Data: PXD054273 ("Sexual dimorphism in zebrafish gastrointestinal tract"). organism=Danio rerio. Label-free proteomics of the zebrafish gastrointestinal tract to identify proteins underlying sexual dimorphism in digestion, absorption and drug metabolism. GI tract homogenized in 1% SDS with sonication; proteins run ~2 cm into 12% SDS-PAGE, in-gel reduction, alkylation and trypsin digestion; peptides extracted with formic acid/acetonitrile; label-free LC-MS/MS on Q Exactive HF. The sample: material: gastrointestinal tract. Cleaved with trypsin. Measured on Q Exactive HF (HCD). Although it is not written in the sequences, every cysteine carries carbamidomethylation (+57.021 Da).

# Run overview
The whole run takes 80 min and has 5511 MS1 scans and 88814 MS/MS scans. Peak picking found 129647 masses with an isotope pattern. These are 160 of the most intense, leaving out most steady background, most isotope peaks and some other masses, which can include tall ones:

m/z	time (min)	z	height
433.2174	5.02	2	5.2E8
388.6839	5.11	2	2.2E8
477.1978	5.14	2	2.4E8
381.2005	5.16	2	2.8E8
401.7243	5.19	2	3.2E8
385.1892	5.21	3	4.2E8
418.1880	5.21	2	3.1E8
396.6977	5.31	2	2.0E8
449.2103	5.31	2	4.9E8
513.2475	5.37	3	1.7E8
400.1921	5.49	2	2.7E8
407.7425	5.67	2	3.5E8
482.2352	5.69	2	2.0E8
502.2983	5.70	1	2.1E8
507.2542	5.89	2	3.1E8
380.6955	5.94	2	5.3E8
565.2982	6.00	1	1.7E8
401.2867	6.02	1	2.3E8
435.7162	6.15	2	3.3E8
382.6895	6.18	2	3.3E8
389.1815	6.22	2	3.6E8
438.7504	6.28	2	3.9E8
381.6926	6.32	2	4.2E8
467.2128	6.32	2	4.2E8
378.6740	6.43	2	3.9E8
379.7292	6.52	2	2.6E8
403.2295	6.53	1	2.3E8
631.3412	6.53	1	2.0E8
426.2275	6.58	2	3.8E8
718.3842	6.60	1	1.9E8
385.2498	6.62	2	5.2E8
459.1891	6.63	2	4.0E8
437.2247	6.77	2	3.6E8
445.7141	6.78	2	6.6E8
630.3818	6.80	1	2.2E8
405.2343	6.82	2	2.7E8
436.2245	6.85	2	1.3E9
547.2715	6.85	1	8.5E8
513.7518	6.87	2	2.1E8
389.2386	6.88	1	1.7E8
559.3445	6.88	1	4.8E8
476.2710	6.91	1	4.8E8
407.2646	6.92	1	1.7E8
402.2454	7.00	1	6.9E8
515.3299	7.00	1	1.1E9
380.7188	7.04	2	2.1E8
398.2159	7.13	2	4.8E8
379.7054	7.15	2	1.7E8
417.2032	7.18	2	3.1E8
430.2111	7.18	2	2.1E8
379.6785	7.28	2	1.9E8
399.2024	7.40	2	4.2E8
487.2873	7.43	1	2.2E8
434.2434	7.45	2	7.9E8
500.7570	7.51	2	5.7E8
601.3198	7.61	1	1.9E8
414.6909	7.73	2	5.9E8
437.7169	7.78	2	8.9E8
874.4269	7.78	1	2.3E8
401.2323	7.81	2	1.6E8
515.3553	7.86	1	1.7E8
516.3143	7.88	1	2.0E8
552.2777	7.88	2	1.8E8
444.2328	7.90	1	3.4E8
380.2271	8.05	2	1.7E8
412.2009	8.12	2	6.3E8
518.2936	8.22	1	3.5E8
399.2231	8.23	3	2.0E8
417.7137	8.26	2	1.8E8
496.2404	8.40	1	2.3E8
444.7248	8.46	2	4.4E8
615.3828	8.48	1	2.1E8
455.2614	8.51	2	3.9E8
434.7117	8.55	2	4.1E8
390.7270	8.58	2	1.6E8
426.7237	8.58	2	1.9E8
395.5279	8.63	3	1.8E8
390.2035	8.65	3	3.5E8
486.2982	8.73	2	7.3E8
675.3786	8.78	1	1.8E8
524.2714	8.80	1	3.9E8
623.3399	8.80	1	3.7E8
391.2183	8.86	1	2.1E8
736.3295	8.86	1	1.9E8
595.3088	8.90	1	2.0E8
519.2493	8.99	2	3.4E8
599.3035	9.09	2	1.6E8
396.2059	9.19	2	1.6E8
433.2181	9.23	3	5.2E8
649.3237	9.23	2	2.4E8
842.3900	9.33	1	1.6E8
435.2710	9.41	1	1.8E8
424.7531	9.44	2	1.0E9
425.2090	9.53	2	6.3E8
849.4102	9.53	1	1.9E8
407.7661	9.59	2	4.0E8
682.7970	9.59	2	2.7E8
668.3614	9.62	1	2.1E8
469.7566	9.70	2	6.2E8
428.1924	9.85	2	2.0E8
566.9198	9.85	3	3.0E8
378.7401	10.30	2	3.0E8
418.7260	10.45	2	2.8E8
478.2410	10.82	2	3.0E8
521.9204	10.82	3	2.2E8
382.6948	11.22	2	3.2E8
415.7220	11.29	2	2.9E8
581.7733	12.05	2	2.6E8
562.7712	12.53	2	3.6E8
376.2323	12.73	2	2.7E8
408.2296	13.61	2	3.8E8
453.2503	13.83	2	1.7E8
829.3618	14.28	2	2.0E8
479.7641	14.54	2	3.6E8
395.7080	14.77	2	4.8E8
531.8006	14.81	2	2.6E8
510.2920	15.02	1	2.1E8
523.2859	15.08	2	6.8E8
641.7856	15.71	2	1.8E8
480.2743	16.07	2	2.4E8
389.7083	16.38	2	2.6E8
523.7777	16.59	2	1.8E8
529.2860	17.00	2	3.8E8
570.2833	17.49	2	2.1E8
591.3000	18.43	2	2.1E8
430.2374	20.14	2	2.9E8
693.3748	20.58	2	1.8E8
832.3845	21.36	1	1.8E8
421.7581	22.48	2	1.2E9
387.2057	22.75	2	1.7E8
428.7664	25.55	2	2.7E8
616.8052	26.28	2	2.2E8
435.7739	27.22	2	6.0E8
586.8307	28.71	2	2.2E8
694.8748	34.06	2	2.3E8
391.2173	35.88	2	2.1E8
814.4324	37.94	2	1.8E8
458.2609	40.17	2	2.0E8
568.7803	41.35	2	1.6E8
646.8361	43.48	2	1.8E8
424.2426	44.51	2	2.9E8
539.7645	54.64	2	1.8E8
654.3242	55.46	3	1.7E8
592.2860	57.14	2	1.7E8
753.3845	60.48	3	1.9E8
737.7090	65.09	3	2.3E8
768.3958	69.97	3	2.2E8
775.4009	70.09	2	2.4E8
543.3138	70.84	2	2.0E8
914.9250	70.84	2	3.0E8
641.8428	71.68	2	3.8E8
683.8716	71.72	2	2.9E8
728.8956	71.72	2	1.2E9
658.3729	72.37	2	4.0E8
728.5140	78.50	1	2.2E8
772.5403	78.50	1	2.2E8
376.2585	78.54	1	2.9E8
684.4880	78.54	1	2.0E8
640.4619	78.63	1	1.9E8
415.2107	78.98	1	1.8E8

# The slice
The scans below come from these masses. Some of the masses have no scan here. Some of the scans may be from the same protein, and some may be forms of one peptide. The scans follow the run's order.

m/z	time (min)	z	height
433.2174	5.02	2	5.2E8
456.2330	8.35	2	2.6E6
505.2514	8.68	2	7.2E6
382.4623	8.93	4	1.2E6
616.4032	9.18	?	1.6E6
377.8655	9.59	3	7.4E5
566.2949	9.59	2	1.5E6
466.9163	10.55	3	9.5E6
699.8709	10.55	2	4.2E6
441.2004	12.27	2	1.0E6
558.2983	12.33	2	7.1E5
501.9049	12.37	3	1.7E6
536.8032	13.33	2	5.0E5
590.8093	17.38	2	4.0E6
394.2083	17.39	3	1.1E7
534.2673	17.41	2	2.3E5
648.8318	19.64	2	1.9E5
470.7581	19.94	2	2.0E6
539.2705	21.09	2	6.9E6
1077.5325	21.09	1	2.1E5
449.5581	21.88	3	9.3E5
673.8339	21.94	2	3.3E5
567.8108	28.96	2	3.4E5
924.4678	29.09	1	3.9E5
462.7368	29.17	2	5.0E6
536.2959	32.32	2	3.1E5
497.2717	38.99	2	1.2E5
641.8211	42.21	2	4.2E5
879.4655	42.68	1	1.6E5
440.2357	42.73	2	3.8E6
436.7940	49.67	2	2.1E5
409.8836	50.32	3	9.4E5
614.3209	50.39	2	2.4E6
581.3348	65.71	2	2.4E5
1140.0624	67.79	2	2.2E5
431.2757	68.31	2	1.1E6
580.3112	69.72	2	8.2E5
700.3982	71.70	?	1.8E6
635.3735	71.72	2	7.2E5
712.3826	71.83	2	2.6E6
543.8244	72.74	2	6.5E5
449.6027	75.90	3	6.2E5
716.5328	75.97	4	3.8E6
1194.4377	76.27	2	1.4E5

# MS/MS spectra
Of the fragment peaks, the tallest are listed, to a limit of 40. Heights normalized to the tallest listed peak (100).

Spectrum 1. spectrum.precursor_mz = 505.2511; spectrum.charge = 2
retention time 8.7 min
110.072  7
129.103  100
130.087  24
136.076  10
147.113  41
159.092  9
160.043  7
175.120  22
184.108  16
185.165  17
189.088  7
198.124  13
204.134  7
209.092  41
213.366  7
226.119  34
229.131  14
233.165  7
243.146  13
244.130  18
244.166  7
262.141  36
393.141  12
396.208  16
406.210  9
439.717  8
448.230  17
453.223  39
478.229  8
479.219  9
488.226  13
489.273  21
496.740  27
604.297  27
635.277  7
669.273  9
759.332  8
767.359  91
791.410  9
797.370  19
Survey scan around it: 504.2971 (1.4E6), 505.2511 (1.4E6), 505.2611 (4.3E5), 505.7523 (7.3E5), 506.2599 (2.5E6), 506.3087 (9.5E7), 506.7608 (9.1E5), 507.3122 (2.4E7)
Interpreted peaks: 129.10 (y1-H2O+), 767.36 (y6+), 147.11 (y1+), 262.14 (y2+), 226.12 (b2-NH3+), 604.30 (y5+), 496.74 (precursor-NH3++), 130.09 (y1-NH3+), 489.27 (y4+), 244.13 (y2-H2O+), 448.23 (y7++), 243.15 (b2+), 393.14 (internal YDN), 136.08 (imm(Y)), 406.21 (b3+), 439.72 (y7-NH3++), 635.28 (b5+)
Candidate: NKYDNIDK [confident, 99%]
Protein: Guanidinoacetate N-methyltransferase (gamt, Q71N41)

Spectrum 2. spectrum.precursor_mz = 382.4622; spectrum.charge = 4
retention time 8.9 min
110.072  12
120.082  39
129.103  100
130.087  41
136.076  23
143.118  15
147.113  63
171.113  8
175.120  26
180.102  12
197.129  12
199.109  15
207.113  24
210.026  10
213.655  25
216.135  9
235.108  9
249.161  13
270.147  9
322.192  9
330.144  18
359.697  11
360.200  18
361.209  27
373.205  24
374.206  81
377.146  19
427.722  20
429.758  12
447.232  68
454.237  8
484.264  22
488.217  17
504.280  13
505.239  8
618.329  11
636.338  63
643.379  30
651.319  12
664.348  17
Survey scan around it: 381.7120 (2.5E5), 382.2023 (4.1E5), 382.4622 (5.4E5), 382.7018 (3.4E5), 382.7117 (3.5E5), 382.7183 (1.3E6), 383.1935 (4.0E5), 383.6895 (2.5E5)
Interpreted peaks: 129.10 (b2++), 447.23 (y4+), 175.12 (y1+), 484.26 (b8++), 427.72 (b7++), 360.20 (y3+), 110.07 (imm(H))
Candidate: KKHETTELISANR [confident, 99%]
Protein: Antithrombin-III (serpinc1, Q8AYE3)

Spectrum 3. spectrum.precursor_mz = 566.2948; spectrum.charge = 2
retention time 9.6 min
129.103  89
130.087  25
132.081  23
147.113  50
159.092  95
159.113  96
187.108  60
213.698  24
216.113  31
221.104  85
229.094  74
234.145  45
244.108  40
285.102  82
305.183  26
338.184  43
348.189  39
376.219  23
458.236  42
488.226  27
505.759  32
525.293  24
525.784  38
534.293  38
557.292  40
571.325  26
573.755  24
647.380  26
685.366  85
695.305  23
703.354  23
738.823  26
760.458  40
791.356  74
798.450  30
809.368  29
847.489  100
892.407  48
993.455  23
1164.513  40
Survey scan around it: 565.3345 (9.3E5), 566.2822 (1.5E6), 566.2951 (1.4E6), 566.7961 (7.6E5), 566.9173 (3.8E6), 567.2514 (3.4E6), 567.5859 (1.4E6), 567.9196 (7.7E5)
Interpreted peaks: 847.49 (y9+), 129.10 (y1-H2O+), 221.10 (b2-CH4SO+), 285.10 (b2+), 147.11 (y1+), 234.15 (y2+), 338.18 (internal HSL), 760.46 (y8+), 557.29 (precursor-H2O++), 534.29 (precursor-CH4SO++), 305.18 (y3+), 130.09 (y1-NH3+), 376.22 (y4+)
Candidate: M[Oxidation]HSLATVAASK [confident, 99%]
Protein: Guanidinoacetate N-methyltransferase (gamt, Q71N41)

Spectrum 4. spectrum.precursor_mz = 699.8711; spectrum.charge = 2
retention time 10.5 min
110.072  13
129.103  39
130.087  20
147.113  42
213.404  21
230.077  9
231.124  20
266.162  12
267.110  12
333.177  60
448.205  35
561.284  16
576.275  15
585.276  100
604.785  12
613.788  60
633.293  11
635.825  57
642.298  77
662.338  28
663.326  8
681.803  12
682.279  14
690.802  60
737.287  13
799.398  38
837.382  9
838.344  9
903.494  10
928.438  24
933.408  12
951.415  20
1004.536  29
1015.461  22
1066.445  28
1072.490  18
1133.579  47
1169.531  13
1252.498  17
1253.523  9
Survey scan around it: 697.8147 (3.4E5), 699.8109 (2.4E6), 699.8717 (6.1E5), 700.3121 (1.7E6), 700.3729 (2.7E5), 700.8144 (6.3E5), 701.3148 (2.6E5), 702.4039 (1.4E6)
Interpreted peaks: 635.83 (y11++), 1133.58 (y10+), 1004.54 (y9+), 110.07 (imm(H)), 266.16 (b2+), 903.49 (y8+)
Candidate: KHETTELISANR [probable, 90%]
Protein: Antithrombin-III (serpinc1, Q8AYE3)

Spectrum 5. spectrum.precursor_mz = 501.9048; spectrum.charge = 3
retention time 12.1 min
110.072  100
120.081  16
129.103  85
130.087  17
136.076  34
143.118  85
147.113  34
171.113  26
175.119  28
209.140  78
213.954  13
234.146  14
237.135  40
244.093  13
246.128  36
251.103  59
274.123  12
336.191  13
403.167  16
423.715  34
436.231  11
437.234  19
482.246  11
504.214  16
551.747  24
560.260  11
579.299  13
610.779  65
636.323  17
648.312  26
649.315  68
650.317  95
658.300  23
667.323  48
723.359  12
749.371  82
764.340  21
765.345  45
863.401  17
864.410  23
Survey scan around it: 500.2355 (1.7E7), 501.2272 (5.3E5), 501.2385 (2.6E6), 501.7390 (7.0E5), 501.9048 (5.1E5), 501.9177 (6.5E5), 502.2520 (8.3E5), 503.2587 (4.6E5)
Interpreted peaks: 110.07 (imm(H)), 749.37 (y7+), 246.13 (a2+), 423.72 (y8++), 175.12 (y1+), 636.32 (y6+), 504.21 (b4+), 403.17 (b3+), 579.30 (y5+), 274.12 (b2+), 482.25 (y4+)
Candidate: CLETPGPP[Oxidation]GPP[Oxidation]GHR [likely, 75%]
Protein: Collagen alpha-2(VI) chain (col6a2, A0A8M9PVL2), if the peptide is right

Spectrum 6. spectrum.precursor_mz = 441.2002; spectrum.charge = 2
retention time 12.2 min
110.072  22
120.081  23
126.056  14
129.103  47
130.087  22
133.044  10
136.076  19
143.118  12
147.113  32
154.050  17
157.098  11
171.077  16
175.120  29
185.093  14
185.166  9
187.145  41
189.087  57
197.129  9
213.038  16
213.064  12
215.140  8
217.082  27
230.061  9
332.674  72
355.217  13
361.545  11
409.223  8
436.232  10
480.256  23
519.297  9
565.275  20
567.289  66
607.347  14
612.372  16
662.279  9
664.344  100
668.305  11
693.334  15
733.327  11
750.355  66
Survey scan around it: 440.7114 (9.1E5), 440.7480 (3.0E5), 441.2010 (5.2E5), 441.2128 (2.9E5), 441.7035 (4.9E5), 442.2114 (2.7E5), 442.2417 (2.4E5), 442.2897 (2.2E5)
Interpreted peaks: 750.36 (y6+), 175.12 (y1+), 120.08 (imm(F)), 565.28 (y4+), 693.33 (y5+), 733.33 (y6-NH3+), 436.23 (y3+)
Candidate: MGQENFR [confident, 99%]
Protein: Collagen alpha-2(VI) chain (col6a2, A0A8M9PVL2)

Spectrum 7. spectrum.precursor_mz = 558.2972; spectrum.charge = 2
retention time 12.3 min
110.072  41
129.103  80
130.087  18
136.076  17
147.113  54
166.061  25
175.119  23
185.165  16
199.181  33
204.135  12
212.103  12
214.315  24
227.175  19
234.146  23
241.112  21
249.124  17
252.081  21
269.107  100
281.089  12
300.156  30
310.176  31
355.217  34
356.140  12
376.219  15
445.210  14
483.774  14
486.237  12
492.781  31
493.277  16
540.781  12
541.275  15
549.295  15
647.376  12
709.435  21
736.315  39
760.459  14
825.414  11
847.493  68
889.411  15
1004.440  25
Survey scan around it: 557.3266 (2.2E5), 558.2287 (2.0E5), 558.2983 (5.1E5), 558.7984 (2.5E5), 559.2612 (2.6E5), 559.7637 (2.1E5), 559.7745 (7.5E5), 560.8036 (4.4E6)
Against scan 3, the neutral mass is about 16.00 Da lighter. The peaks in common include that scan's y1+, y2+, y4+, y8+ and y9+. Moved by the same mass: that scan's b2+ to 269.11.
Interpreted peaks: 269.11 (b2+), 129.10 (y1-H2O+), 847.49 (y9+), 147.11 (y1+), 110.07 (imm(H)), 492.78 (y10++), 234.15 (y2+), 241.11 (a2+), 130.09 (y1-NH3+), 376.22 (y4+), 549.30 (precursor-H2O++), 483.77 (y10-H2O++), 760.46 (y8+), 647.38 (y7+), 356.14 (b3+)
Candidate: MHSLATVAASK [confident, 99%]
Protein: Guanidinoacetate N-methyltransferase (gamt, Q71N41)

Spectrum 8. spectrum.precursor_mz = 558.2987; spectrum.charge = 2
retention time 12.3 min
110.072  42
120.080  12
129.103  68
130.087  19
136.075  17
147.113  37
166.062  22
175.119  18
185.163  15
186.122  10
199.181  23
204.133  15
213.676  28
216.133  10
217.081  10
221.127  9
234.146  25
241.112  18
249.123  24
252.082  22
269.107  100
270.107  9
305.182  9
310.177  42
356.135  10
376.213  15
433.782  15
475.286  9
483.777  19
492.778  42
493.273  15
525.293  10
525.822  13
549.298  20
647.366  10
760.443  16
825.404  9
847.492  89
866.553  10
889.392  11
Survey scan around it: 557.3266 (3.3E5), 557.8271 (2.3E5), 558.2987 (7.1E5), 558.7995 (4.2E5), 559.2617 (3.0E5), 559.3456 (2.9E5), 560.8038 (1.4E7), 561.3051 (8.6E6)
The same precursor as scan 7 and at about the same time. Shared peaks include that scan's b3+, y1+, y2+, y4+, y7+, y8+, y9+ and y10++.
Interpreted peaks: 269.11 (b2+), 847.49 (y9+), 129.10 (y1-H2O+), 492.78 (y10++), 110.07 (imm(H)), 147.11 (y1+), 234.15 (y2+), 549.30 (precursor-H2O++), 483.78 (y10-H2O++), 130.09 (y1-NH3+), 241.11 (a2+), 760.44 (y8+), 376.21 (y4+), 356.14 (b3+), 647.37 (y7+), 216.13 (y2-H2O+), 475.29 (y5+), 305.18 (y3+)
Candidate: MHSLATVAASK [confident, 99%]
Protein: Guanidinoacetate N-methyltransferase (gamt, Q71N41)

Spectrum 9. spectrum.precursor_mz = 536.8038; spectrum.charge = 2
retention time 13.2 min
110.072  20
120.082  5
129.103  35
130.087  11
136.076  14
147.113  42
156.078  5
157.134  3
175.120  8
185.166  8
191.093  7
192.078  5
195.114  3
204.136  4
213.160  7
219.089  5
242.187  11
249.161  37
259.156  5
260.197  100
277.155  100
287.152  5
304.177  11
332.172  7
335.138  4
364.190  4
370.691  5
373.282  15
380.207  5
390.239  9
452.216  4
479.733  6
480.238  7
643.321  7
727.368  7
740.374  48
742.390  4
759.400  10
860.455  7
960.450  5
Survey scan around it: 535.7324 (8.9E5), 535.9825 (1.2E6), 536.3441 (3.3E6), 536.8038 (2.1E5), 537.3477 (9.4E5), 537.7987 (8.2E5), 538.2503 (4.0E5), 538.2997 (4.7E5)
Interpreted peaks: 147.11 (y1+), 129.10 (y1-H2O+), 130.09 (y1-NH3+), 759.40 (y8+), 185.17 (a2+), 213.16 (b2+), 860.46 (y9+), 380.21 (y8++), 204.14 (y2+), 742.39 (y8-NH3+)
Candidate: VITPSVSQGGK [likely, 65%]
Protein: Acyl-coenzyme A thioesterase 11 isoform X1 (acot11a, A0AC58GV70), if the peptide is right

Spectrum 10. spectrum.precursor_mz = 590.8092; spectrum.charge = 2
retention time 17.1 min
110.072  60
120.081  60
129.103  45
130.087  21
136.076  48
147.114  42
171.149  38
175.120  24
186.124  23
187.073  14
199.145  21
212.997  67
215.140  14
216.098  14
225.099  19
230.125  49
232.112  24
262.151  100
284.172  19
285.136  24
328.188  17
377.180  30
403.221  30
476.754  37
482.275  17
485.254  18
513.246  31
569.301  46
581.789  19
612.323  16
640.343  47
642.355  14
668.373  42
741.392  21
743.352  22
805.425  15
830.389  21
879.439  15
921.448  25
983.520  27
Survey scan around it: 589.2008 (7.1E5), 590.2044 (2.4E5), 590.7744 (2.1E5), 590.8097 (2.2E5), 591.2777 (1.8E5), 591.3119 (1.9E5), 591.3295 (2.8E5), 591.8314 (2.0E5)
Interpreted peaks: 110.07 (imm(H)), 120.08 (imm(F)), 569.30 (y5+), 129.10 (y1-H2O+), 668.37 (y6+), 147.11 (y1+), 476.75 (y8++), 513.25 (b4+), 403.22 (y7++), 130.09 (y1-NH3+), 284.17 (y2+), 485.25 (a4+), 482.28 (y4+), 612.32 (b5+), 805.43 (y7+), 879.44 (b8-H2O+)
Candidate: LDFHVSPTHK [confident, 99%]
Protein: Antithrombin-III (serpinc1, Q8AYE3)

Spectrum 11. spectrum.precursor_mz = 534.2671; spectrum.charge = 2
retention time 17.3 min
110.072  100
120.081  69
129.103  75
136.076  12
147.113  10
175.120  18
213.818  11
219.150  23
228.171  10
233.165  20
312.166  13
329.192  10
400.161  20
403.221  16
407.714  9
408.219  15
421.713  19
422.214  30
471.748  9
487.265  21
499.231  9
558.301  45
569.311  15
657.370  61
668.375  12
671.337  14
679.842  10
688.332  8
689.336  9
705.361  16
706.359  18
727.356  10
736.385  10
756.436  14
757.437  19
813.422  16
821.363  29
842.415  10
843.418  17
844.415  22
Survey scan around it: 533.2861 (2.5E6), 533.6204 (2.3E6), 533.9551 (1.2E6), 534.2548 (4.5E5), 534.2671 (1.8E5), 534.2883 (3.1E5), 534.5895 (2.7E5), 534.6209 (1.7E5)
Against scan 10, the neutral mass is about 113.08 Da lighter. The two peak together, so the shorter may have broken off the longer in the ion source. The peaks in common include that scan's y1+, y5+, y6+ and y7++. Shifted by that mass: scan 10's b4+ to 400.16 (b3+ here), b5+ to 499.23 (b4+ here).
Interpreted peaks: 110.07 (imm(H)), 129.10 (y1-H2O+), 120.08 (imm(F)), 400.16 (b3+), 403.22 (y7++), 569.31 (y5+), 668.38 (y6+), 147.11 (y1+), 499.23 (b4+)
Candidate: DFHVSPTHK [likely, 75%]
Protein: Antithrombin-III (serpinc1, Q8AYE3), if the peptide is right

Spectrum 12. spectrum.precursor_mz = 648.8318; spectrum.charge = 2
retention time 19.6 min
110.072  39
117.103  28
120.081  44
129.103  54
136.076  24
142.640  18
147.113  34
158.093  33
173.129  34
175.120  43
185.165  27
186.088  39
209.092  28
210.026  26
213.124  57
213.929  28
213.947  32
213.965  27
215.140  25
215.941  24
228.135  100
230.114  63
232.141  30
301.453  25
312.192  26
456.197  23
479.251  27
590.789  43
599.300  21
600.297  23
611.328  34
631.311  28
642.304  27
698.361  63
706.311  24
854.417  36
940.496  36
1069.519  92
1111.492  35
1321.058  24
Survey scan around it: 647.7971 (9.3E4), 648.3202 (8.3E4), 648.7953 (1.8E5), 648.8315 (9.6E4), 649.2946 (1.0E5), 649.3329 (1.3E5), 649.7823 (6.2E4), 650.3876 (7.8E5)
Interpreted peaks: 228.14 (b2+), 1069.52 (y9+), 698.36 (y6+), 175.12 (y1+), 590.79 (y10-NH3++), 110.07 (imm(H)), 940.50 (y8+), 611.33 (y5+), 158.09 (y1-NH3+), 232.14 (y2+), 599.30 (b5+)
Candidate: VQEEISHLEGR [confident, 99%]
Protein: Serine--tRNA ligase, mitochondrial isoform X1 (sars2, A0AC58HAI0)

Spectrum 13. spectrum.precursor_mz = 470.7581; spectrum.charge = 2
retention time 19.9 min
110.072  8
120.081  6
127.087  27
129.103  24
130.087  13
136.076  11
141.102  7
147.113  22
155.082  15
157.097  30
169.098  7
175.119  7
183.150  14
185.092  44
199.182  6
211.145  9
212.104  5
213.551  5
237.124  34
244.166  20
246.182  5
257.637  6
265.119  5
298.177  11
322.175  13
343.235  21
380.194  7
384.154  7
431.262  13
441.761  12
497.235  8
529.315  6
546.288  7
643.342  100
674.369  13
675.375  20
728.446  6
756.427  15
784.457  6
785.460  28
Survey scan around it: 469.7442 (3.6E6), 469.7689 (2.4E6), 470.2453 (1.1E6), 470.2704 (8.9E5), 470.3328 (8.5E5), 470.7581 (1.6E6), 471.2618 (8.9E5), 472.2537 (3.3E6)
Interpreted peaks: 643.34 (y6+), 185.09 (b2+), 157.10 (a2+), 129.10 (y1-H2O+), 147.11 (y1+), 756.43 (y7+), 183.15 (internal PL-CO), 130.09 (y1-NH3+), 322.18 (y6++), 431.26 (y4+), 298.18 (b3+), 211.15 (internal PL), 384.15 (internal PDGN), 546.29 (y5+)
Candidate: SPLPDGNLK [confident, 99%]
Protein: Aminopeptidase B (rnpep, Q6DGD8)
Probable co-eluting peptide: GPGGVEVPVK, charge 2, m/z 469.77; its peaks: 155.08 (b2+), 212.10 (b3+), 246.18 (y2+), 343.24 (y3+), 497.24 (b6+), 784.46 (y8+)

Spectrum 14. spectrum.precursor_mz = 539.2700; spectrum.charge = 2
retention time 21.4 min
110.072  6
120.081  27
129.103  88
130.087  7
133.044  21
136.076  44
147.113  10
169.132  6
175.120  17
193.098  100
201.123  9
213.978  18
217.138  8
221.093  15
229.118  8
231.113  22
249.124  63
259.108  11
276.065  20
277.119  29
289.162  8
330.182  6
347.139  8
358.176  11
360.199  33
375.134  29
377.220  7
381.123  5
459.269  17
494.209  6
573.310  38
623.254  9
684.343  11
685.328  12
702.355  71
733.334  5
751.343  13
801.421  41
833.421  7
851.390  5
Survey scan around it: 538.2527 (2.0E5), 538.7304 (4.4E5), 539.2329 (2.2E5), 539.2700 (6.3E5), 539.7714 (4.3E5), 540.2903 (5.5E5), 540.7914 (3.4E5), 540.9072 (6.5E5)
Interpreted peaks: 702.36 (y6+), 249.12 (a2+), 801.42 (y7+), 573.31 (y5+), 360.20 (y3+), 277.12 (b2+), 120.08 (imm(F)), 459.27 (y4+), 175.12 (y1+), 685.33 (y6-NH3+), 358.18 (b3-H2O+), 684.34 (y6-H2O+), 259.11 (b2-H2O+), 201.12 (internal VE-CO), 289.16 (y2+), 229.12 (internal VE)
Candidate: EFVENVANR [confident, 99%]
Protein: Collagen alpha-2(VI) chain (col6a2, A0A8M9PVL2)

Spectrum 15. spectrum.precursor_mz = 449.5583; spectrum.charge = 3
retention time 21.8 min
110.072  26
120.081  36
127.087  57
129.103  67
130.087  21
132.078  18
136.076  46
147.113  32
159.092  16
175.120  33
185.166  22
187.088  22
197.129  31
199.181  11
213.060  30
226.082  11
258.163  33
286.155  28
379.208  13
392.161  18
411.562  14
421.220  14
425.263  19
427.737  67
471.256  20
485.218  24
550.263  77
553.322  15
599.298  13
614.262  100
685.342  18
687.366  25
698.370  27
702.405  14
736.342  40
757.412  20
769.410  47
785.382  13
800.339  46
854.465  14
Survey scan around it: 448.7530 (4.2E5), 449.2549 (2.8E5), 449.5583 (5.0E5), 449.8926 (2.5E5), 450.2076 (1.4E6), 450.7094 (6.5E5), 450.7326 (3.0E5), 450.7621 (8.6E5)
Interpreted peaks: 427.74 (y7++), 136.08 (imm(Y)), 120.08 (imm(F)), 175.12 (y1+), 110.07 (imm(H)), 757.41 (y6+), 471.26 (y8++), 425.26 (y3+), 553.32 (y4+), 854.47 (y7+), 379.21 (y6++), 226.08 (b2-NH3+)
Candidate: NQYSPGFQHIR [confident, 99%]
Protein: Aminopeptidase B (rnpep, Q6DGD8)

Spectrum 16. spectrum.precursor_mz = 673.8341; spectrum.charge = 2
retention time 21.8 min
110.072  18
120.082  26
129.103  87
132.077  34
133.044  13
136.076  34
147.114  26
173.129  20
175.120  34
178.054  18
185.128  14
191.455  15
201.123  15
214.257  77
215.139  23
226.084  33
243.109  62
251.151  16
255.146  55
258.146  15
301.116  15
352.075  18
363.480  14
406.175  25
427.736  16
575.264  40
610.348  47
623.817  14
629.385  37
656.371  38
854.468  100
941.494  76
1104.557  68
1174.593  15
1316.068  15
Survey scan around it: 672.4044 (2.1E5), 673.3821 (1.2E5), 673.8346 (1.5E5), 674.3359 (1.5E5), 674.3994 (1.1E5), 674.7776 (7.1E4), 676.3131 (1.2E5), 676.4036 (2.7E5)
Same neutral mass as scan 15, in a different charge state and at about the same time. The peaks in common include scan 15's y1+, y7+ and y7++.
Interpreted peaks: 854.47 (y7+), 941.49 (y8+), 1104.56 (y9+), 243.11 (b2+), 175.12 (y1+), 136.08 (imm(Y)), 226.08 (b2-NH3+), 120.08 (imm(F)), 406.18 (b3+), 110.07 (imm(H)), 427.74 (y7++), 251.15 (internal HI)
Candidate: NQYSPGFQHIR [probable, 90%]
Protein: Aminopeptidase B (rnpep, Q6DGD8)

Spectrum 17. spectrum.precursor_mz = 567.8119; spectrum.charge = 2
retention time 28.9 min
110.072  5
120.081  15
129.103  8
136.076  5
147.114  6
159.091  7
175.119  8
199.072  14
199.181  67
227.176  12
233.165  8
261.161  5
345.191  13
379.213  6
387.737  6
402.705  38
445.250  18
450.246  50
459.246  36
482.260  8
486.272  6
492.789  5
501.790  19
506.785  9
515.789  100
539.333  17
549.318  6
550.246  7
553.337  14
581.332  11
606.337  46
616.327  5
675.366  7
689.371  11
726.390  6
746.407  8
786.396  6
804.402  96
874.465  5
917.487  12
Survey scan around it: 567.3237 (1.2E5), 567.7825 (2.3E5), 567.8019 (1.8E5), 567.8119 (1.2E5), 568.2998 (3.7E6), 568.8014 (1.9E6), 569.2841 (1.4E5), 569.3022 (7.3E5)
Interpreted peaks: 120.08 (imm(F)), 129.10 (y1-H2O+), 746.41 (y7+), 233.17 (a2+), 675.37 (y6+), 147.11 (y1+), 874.47 (y8+), 261.16 (b2+)
Candidate: IFQAALEQSK [probable, 90%]
Protein: Sialate O-acetylesterase precursor (siae, Q1LUX8)

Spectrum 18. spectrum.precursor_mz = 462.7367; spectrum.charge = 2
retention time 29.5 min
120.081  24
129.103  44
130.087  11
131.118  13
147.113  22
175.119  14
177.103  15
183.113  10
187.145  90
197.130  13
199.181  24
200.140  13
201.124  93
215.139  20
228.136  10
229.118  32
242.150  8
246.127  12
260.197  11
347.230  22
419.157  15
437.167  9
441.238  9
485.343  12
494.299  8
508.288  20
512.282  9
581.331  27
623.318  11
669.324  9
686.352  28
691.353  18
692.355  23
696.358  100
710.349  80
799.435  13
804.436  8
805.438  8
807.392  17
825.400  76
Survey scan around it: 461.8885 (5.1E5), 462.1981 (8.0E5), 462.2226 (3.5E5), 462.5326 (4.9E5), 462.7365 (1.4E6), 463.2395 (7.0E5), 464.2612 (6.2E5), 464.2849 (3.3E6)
Interpreted peaks: 696.36 (y6+), 201.12 (a2+), 825.40 (y7+), 129.10 (y1-H2O+), 229.12 (b2+), 581.33 (y5+), 120.08 (imm(F)), 147.11 (y1+), 347.23 (y3+), 807.39 (y7-H2O+), 260.20 (y2+), 130.09 (y1-NH3+), 437.17 (internal DSFS), 494.30 (y4+)
Candidate: VEDSFSLK [confident, 99%]
Protein: Antithrombin-III (serpinc1, Q8AYE3)

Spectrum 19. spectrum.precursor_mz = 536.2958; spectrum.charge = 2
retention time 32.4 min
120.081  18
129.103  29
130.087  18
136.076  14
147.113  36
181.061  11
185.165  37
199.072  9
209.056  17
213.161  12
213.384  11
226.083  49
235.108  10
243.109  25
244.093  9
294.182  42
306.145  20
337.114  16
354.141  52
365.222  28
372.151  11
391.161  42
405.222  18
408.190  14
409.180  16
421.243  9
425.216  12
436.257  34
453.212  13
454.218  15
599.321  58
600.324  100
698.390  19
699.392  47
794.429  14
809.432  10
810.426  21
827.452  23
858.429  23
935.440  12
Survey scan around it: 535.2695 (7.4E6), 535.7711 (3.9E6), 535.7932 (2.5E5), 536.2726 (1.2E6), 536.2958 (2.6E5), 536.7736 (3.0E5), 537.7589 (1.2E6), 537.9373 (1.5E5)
Interpreted peaks: none made
Candidate: unassigned

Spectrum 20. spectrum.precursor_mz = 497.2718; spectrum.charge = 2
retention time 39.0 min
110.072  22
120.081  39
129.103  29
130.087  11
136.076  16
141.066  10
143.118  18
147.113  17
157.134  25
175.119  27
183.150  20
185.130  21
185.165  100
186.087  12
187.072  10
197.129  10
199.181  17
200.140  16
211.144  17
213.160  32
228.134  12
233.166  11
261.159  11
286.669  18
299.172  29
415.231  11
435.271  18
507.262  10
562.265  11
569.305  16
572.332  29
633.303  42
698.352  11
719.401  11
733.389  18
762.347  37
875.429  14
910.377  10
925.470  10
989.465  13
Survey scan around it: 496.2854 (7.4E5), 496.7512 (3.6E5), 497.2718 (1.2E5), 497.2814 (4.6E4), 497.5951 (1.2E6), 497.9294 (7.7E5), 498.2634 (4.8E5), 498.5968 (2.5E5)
Interpreted peaks: 120.08 (imm(F)), 175.12 (y1+), 733.39 (y6-NH3+), 435.27 (y3+)
Candidate: KDLDSIFR [probable, 85%]
Protein: KxDL motif-containing protein 1 (kxd1, Q6DBR9)

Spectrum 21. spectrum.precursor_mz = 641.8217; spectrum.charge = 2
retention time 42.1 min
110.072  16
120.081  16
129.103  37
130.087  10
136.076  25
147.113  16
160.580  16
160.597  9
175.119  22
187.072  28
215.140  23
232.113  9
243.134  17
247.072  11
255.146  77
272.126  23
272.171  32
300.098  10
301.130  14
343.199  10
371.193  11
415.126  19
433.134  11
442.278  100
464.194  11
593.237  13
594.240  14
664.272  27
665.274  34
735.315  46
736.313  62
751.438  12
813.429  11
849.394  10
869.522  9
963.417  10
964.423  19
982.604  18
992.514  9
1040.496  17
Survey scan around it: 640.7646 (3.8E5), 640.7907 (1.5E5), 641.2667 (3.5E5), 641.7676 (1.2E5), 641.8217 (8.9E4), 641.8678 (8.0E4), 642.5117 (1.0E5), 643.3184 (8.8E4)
Interpreted peaks: 129.10 (y1-H2O+), 136.08 (imm(Y)), 215.14 (a2+), 1040.50 (y8+), 243.13 (b2+), 147.11 (y1+), 751.44 (y6+), 130.09 (y1-NH3+)
Candidate: LEECYSQIIK [probable, 90%]
Protein: Aminopeptidase B (rnpep, Q6DGD8)

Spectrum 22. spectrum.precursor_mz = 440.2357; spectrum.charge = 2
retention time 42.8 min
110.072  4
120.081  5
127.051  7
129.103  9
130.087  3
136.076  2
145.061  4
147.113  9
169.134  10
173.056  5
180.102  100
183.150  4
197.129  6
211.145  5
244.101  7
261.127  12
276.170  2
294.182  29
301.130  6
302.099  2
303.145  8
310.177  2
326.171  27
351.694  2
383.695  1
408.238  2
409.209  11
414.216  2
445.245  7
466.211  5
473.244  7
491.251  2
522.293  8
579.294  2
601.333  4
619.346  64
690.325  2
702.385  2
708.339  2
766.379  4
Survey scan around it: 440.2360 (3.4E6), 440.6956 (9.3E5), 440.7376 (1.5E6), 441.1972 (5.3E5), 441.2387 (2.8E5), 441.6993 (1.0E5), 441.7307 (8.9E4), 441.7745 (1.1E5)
Interpreted peaks: 619.35 (y5+), 294.18 (y2+), 326.17 (internal PLD), 261.13 (b2+), 409.21 (y3+), 129.10 (y1-H2O+), 147.11 (y1+), 522.29 (y4+), 197.13 (b2-CH4SO+), 120.08 (imm(F)), 766.38 (y6+), 601.33 (y5-H2O+), 130.09 (y1-NH3+), 276.17 (y2-H2O+), 702.39 (y6-CH4SO+), 310.18 (y5++), 408.24 (precursor-CH4SO++), 351.69 (y6-CH4SO++), 383.70 (y6++)
Candidate: LM[Oxidation]PLDFK [confident, 99%]
Protein: Antithrombin-III (serpinc1, Q8AYE3)

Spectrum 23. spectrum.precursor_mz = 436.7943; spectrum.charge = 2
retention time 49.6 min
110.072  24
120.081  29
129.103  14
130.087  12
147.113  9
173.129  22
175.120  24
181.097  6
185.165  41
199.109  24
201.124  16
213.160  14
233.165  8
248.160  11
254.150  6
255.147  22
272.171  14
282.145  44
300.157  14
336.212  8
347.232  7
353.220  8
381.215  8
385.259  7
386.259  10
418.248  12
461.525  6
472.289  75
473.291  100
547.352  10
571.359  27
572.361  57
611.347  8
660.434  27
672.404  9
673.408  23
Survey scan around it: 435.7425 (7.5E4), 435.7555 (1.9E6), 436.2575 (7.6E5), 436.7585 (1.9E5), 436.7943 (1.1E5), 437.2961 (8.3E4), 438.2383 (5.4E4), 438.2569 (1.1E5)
Interpreted peaks: 185.17 (a2+), 660.43 (y6+), 213.16 (b2+), 129.10 (y1-H2O+), 130.09 (y1-NH3+), 248.16 (y2+), 547.35 (y5+), 147.11 (y1+), 347.23 (y3+)
Candidate: LVLSLVTK [probable, 85%]
Protein: Rho GTPase-activating protein 10 (arhgap10, Q1JPR9)

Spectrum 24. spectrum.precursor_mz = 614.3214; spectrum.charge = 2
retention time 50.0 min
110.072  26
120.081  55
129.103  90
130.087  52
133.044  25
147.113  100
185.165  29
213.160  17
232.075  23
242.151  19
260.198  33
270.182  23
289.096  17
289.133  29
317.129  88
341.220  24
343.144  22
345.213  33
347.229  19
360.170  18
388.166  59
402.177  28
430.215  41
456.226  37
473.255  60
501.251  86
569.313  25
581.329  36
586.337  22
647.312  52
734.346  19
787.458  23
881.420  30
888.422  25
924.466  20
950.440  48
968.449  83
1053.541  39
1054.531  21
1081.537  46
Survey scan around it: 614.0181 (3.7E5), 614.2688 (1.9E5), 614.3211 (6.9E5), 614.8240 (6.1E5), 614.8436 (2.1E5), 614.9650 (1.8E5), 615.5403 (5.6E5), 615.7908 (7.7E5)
Compared with scan 18, this peptide measures about 303.17 Da heavier. Recurring here: that scan's y1+, y2+, y3+ and y5+.
Interpreted peaks: 147.11 (y1+), 129.10 (y1-H2O+), 968.45 (b8+), 120.08 (imm(F)), 130.09 (y1-NH3+), 647.31 (b5+), 950.44 (b8-H2O+), 1081.54 (b9+), 1053.54 (a9+), 581.33 (y5+), 260.20 (y2+), 881.42 (b7+), 924.47 (y8+), 347.23 (y3+), 734.35 (b6+)
Candidate: FRVEDSFSLK [confident, 99%]
Protein: Antithrombin-III (serpinc1, Q8AYE3)

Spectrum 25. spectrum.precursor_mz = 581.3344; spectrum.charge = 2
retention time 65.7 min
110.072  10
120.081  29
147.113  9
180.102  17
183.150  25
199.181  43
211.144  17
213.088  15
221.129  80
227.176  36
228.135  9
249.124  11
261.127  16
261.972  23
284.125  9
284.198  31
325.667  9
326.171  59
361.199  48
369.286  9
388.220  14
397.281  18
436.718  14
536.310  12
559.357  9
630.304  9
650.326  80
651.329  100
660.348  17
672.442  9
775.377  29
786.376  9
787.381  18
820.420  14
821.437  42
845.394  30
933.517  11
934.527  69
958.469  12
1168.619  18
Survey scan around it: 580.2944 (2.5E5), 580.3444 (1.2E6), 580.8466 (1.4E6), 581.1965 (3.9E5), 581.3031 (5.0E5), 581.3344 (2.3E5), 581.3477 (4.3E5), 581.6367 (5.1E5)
Interpreted peaks: 934.53 (y8+), 120.08 (imm(F)), 559.36 (y5+), 672.44 (y6+), 228.14 (b2+)
Candidate: VQDFILLASR [probable, 90%]
Protein: Acyl-coenzyme A thioesterase 11 isoform X1 (acot11a, A0AC58GV70)

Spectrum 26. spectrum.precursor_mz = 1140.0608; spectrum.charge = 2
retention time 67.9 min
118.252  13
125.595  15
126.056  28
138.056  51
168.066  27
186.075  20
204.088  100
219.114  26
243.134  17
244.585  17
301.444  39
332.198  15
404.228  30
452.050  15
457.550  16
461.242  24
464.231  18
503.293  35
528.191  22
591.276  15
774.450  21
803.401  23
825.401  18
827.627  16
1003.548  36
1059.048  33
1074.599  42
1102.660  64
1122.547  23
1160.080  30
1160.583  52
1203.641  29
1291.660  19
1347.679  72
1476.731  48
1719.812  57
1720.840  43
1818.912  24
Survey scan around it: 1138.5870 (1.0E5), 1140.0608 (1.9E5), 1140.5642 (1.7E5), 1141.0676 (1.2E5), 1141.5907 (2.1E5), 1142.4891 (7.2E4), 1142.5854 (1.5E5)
Interpreted peaks: 1347.68 (y15+), 1719.81 (y18+), 1476.73 (y16+), 1074.60 (y12+), 1003.55 (y11+), 503.29 (y5+), 404.23 (y4+), 1203.64 (y13+), 219.11 (b2+), 1818.91 (y19+), 461.24 (b4+), 803.40 (b7+), 774.45 (y8+), 243.13 (internal LE), 332.20 (b3+)
Candidate: AFLEVNEEGSEASAATAVVATGR [confident, 99%]
Protein: Antithrombin-III (serpinc1, Q8AYE3)

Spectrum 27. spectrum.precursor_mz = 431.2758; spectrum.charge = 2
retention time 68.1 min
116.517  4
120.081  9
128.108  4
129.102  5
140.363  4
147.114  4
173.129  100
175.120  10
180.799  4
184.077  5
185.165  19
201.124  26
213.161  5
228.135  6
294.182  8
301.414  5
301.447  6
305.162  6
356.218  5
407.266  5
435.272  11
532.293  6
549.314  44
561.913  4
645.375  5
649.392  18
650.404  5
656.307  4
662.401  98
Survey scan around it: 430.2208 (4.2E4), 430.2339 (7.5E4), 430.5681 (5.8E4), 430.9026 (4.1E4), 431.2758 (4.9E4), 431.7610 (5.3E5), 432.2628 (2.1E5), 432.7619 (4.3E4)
Interpreted peaks: 185.17 (a2+), 649.39 (y5+), 120.08 (imm(F)), 294.18 (y2+), 213.16 (b2+), 129.10 (y1-H2O+), 407.27 (y3+), 147.11 (y1+)
Candidate: VILELFK [probable, 95%]
Protein: Telomerase protein component 1 (tep1, A0A8M3AXG0)

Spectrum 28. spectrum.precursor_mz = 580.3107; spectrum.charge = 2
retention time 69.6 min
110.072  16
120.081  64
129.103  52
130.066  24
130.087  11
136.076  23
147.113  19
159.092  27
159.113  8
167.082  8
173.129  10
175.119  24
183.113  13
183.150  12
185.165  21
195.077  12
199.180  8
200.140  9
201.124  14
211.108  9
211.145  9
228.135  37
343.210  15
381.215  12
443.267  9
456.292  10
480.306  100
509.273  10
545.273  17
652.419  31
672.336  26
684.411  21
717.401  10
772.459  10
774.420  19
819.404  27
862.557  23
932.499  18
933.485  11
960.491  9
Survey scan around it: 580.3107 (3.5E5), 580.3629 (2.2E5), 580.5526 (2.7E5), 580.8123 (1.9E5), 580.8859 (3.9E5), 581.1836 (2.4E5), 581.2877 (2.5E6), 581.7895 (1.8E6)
Interpreted peaks: 120.08 (imm(F)), 129.10 (y1-H2O+), 228.14 (b2+), 819.40 (y6+), 672.34 (y5+), 136.08 (imm(Y)), 147.11 (y1+), 932.50 (y7+), 381.22 (y3+), 130.09 (y1-NH3+), 509.27 (y4+), 200.14 (a2+), 211.11 (b2-NH3+)
Candidate: LNLFYQSFK [confident, 99%]
Protein: Uncharacterized protein isoform X1 (zgc:172051, A0AC58I830)

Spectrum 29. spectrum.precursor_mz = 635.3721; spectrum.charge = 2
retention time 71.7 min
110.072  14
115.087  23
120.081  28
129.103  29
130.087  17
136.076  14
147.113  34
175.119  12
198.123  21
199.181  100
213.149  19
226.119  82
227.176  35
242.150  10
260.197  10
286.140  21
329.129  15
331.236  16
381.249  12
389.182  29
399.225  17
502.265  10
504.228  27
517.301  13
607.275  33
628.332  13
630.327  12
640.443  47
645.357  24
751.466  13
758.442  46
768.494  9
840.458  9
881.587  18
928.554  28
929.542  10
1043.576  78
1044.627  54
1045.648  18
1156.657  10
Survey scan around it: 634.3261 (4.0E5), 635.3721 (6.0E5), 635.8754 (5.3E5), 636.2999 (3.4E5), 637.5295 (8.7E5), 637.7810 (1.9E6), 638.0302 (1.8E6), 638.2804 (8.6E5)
Interpreted peaks: 199.18 (a2+), 1043.58 (y9+), 758.44 (y6+), 227.18 (b2+), 147.11 (y1+), 129.10 (y1-H2O+), 928.55 (y8+), 645.36 (y5+), 286.14 (internal LDG), 399.23 (b4+), 130.09 (y1-NH3+), 628.33 (y5-NH3+), 517.30 (y4+), 242.15 (internal IQ), 1156.66 (y10+)
Candidate: LLDGLIQELQK [probable, 95%]
Protein: Signal transducer and activator of transcription (stat5b, Q68SP2)

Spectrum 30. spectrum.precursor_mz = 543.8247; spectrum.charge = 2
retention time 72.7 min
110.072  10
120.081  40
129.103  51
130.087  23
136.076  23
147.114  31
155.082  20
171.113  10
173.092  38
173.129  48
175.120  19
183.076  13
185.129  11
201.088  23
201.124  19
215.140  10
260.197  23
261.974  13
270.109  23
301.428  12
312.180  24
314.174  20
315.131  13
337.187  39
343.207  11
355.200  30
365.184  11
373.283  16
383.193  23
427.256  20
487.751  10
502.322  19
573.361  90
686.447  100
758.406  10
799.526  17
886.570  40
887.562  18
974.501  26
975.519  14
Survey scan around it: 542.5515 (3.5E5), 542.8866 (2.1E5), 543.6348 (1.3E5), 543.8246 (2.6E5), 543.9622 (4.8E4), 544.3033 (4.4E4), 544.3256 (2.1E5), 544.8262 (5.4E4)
Interpreted peaks: 686.45 (y6+), 573.36 (y5+), 129.10 (y1-H2O+), 173.13 (internal SI-CO), 886.57 (y8+), 173.09 (a2+), 147.11 (y1+), 201.09 (b2+), 270.11 (b3-H2O+), 260.20 (y2+), 130.09 (y1-NH3+), 383.19 (b4-H2O+), 427.26 (internal IIAE), 314.17 (internal IAE), 201.12 (internal SI), 502.32 (y4+), 799.53 (y7+), 373.28 (y3+), 183.08 (b2-H2O+), 185.13 (internal IA)
Candidate: EASIIAELLK [confident, 99%]
Protein: Phosphatidylinositol N-acetylglucosaminyltransferase subunit Q isoform X1 (pigq, A0AC58IDC5)

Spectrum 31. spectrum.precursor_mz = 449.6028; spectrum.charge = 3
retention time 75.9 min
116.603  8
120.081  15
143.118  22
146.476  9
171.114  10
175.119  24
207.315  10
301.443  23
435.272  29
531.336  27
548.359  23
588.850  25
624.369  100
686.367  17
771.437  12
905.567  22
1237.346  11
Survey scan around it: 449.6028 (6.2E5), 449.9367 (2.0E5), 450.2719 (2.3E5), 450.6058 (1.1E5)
Interpreted peaks: 624.37 (y10++), 435.27 (y3+), 531.34 (y8++), 588.85 (y9++), 175.12 (y1+), 548.36 (y4+), 143.12 (a2+), 905.57 (y7+), 686.37 (b6+), 120.08 (imm(F)), 171.11 (b2+)
Candidate: VADRPFLLFIR [confident, 99%]
Protein: Antithrombin-III (serpinc1, Q8AYE3)

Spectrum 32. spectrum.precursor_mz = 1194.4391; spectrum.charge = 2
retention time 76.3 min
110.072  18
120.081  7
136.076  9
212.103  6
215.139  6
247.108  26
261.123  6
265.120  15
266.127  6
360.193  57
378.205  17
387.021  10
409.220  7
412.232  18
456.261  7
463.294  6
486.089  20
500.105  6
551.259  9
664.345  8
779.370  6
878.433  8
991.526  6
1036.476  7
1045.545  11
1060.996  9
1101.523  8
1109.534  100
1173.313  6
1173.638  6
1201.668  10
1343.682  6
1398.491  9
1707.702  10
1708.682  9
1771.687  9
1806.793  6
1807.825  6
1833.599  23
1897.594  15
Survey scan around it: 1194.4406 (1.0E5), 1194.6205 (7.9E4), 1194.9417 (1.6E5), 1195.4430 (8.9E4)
Interpreted peaks: none made
Candidate: none found

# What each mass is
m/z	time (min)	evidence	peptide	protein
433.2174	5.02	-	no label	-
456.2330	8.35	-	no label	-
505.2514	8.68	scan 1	NKYDNIDK	gamt
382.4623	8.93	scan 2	KKHETTELISANR	serpinc1
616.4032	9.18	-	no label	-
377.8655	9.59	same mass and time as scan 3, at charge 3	M[Oxidation]HSLATVAASK	gamt
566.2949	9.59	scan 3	M[Oxidation]HSLATVAASK	gamt
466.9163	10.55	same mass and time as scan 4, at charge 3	KHETTELISANR	serpinc1
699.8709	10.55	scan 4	KHETTELISANR	serpinc1
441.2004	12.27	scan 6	MGQENFR	col6a2
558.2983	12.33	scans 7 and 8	MHSLATVAASK	gamt
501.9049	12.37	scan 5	CLETPGPP[Oxidation]GPP[Oxidation]GHR (uncertain)	col6a2, if the peptide is right
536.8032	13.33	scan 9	VITPSVSQGGK (uncertain)	acot11a, if the peptide is right
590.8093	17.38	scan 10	LDFHVSPTHK	serpinc1
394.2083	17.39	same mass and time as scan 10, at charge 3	LDFHVSPTHK	serpinc1
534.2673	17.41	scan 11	DFHVSPTHK (uncertain)	serpinc1, if the peptide is right
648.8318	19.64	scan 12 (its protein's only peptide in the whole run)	VQEEISHLEGR	sars2 (rests on one peptide)
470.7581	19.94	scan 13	SPLPDGNLK	rnpep
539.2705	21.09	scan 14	EFVENVANR	col6a2
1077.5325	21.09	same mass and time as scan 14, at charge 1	EFVENVANR	col6a2
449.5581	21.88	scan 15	NQYSPGFQHIR	rnpep
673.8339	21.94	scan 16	NQYSPGFQHIR	rnpep
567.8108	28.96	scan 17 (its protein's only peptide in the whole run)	IFQAALEQSK	siae (rests on one peptide)
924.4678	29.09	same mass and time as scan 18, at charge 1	VEDSFSLK	serpinc1
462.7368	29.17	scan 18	VEDSFSLK	serpinc1
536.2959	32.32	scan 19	no label	-
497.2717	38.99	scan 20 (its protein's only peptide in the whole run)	KDLDSIFR	kxd1 (rests on one peptide)
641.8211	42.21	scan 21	LEECYSQIIK	rnpep
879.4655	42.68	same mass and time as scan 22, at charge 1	LM[Oxidation]PLDFK	serpinc1
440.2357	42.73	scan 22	LM[Oxidation]PLDFK	serpinc1
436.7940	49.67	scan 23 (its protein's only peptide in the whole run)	LVLSLVTK	arhgap10 (rests on one peptide)
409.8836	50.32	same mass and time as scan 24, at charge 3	FRVEDSFSLK	serpinc1
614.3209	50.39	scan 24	FRVEDSFSLK	serpinc1
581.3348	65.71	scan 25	VQDFILLASR	acot11a
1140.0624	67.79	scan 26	AFLEVNEEGSEASAATAVVATGR	serpinc1
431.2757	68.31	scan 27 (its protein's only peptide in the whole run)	VILELFK	tep1 (rests on one peptide)
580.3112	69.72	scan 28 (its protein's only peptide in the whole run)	LNLFYQSFK	Uncharacterized protein isoform X1 (A0AC58I830) (rests on one peptide)
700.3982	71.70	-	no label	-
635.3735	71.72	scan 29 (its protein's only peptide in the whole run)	LLDGLIQELQK	stat5b (rests on one peptide)
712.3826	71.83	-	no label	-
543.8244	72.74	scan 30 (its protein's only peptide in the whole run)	EASIIAELLK	pigq (rests on one peptide)
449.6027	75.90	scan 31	VADRPFLLFIR	serpinc1
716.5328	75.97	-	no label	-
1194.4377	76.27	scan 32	no label	-

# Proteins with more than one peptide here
- Scans 1, 3, 7 and 8: 2 peptides of Guanidinoacetate N-methyltransferase (gamt, Q71N41). These scans cover residues 48-58 and 178-185 of its 234 residues.
- Scans 2, 4, 10, 18, 22, 24, 26 and 31: 8 peptides of Antithrombin-III (serpinc1, Q8AYE3). These scans cover residues 148-160, 185-191, 252-261, 339-348, 388-410 and 420-430 of its 450 residues. Scan 11 may belong here too.
- Scans 6 and 14: 2 peptides of Collagen alpha-2(VI) chain (col6a2, A0A8M9PVL2). These scans cover residues 914-920 and 924-932 of its 1090 residues. Scan 5 may belong here too.
- Scans 13, 15, 16 and 21: 3 peptides of Aminopeptidase B (rnpep, Q6DGD8). These scans cover residues 526-534, 536-545 and 562-572 of its 626 residues.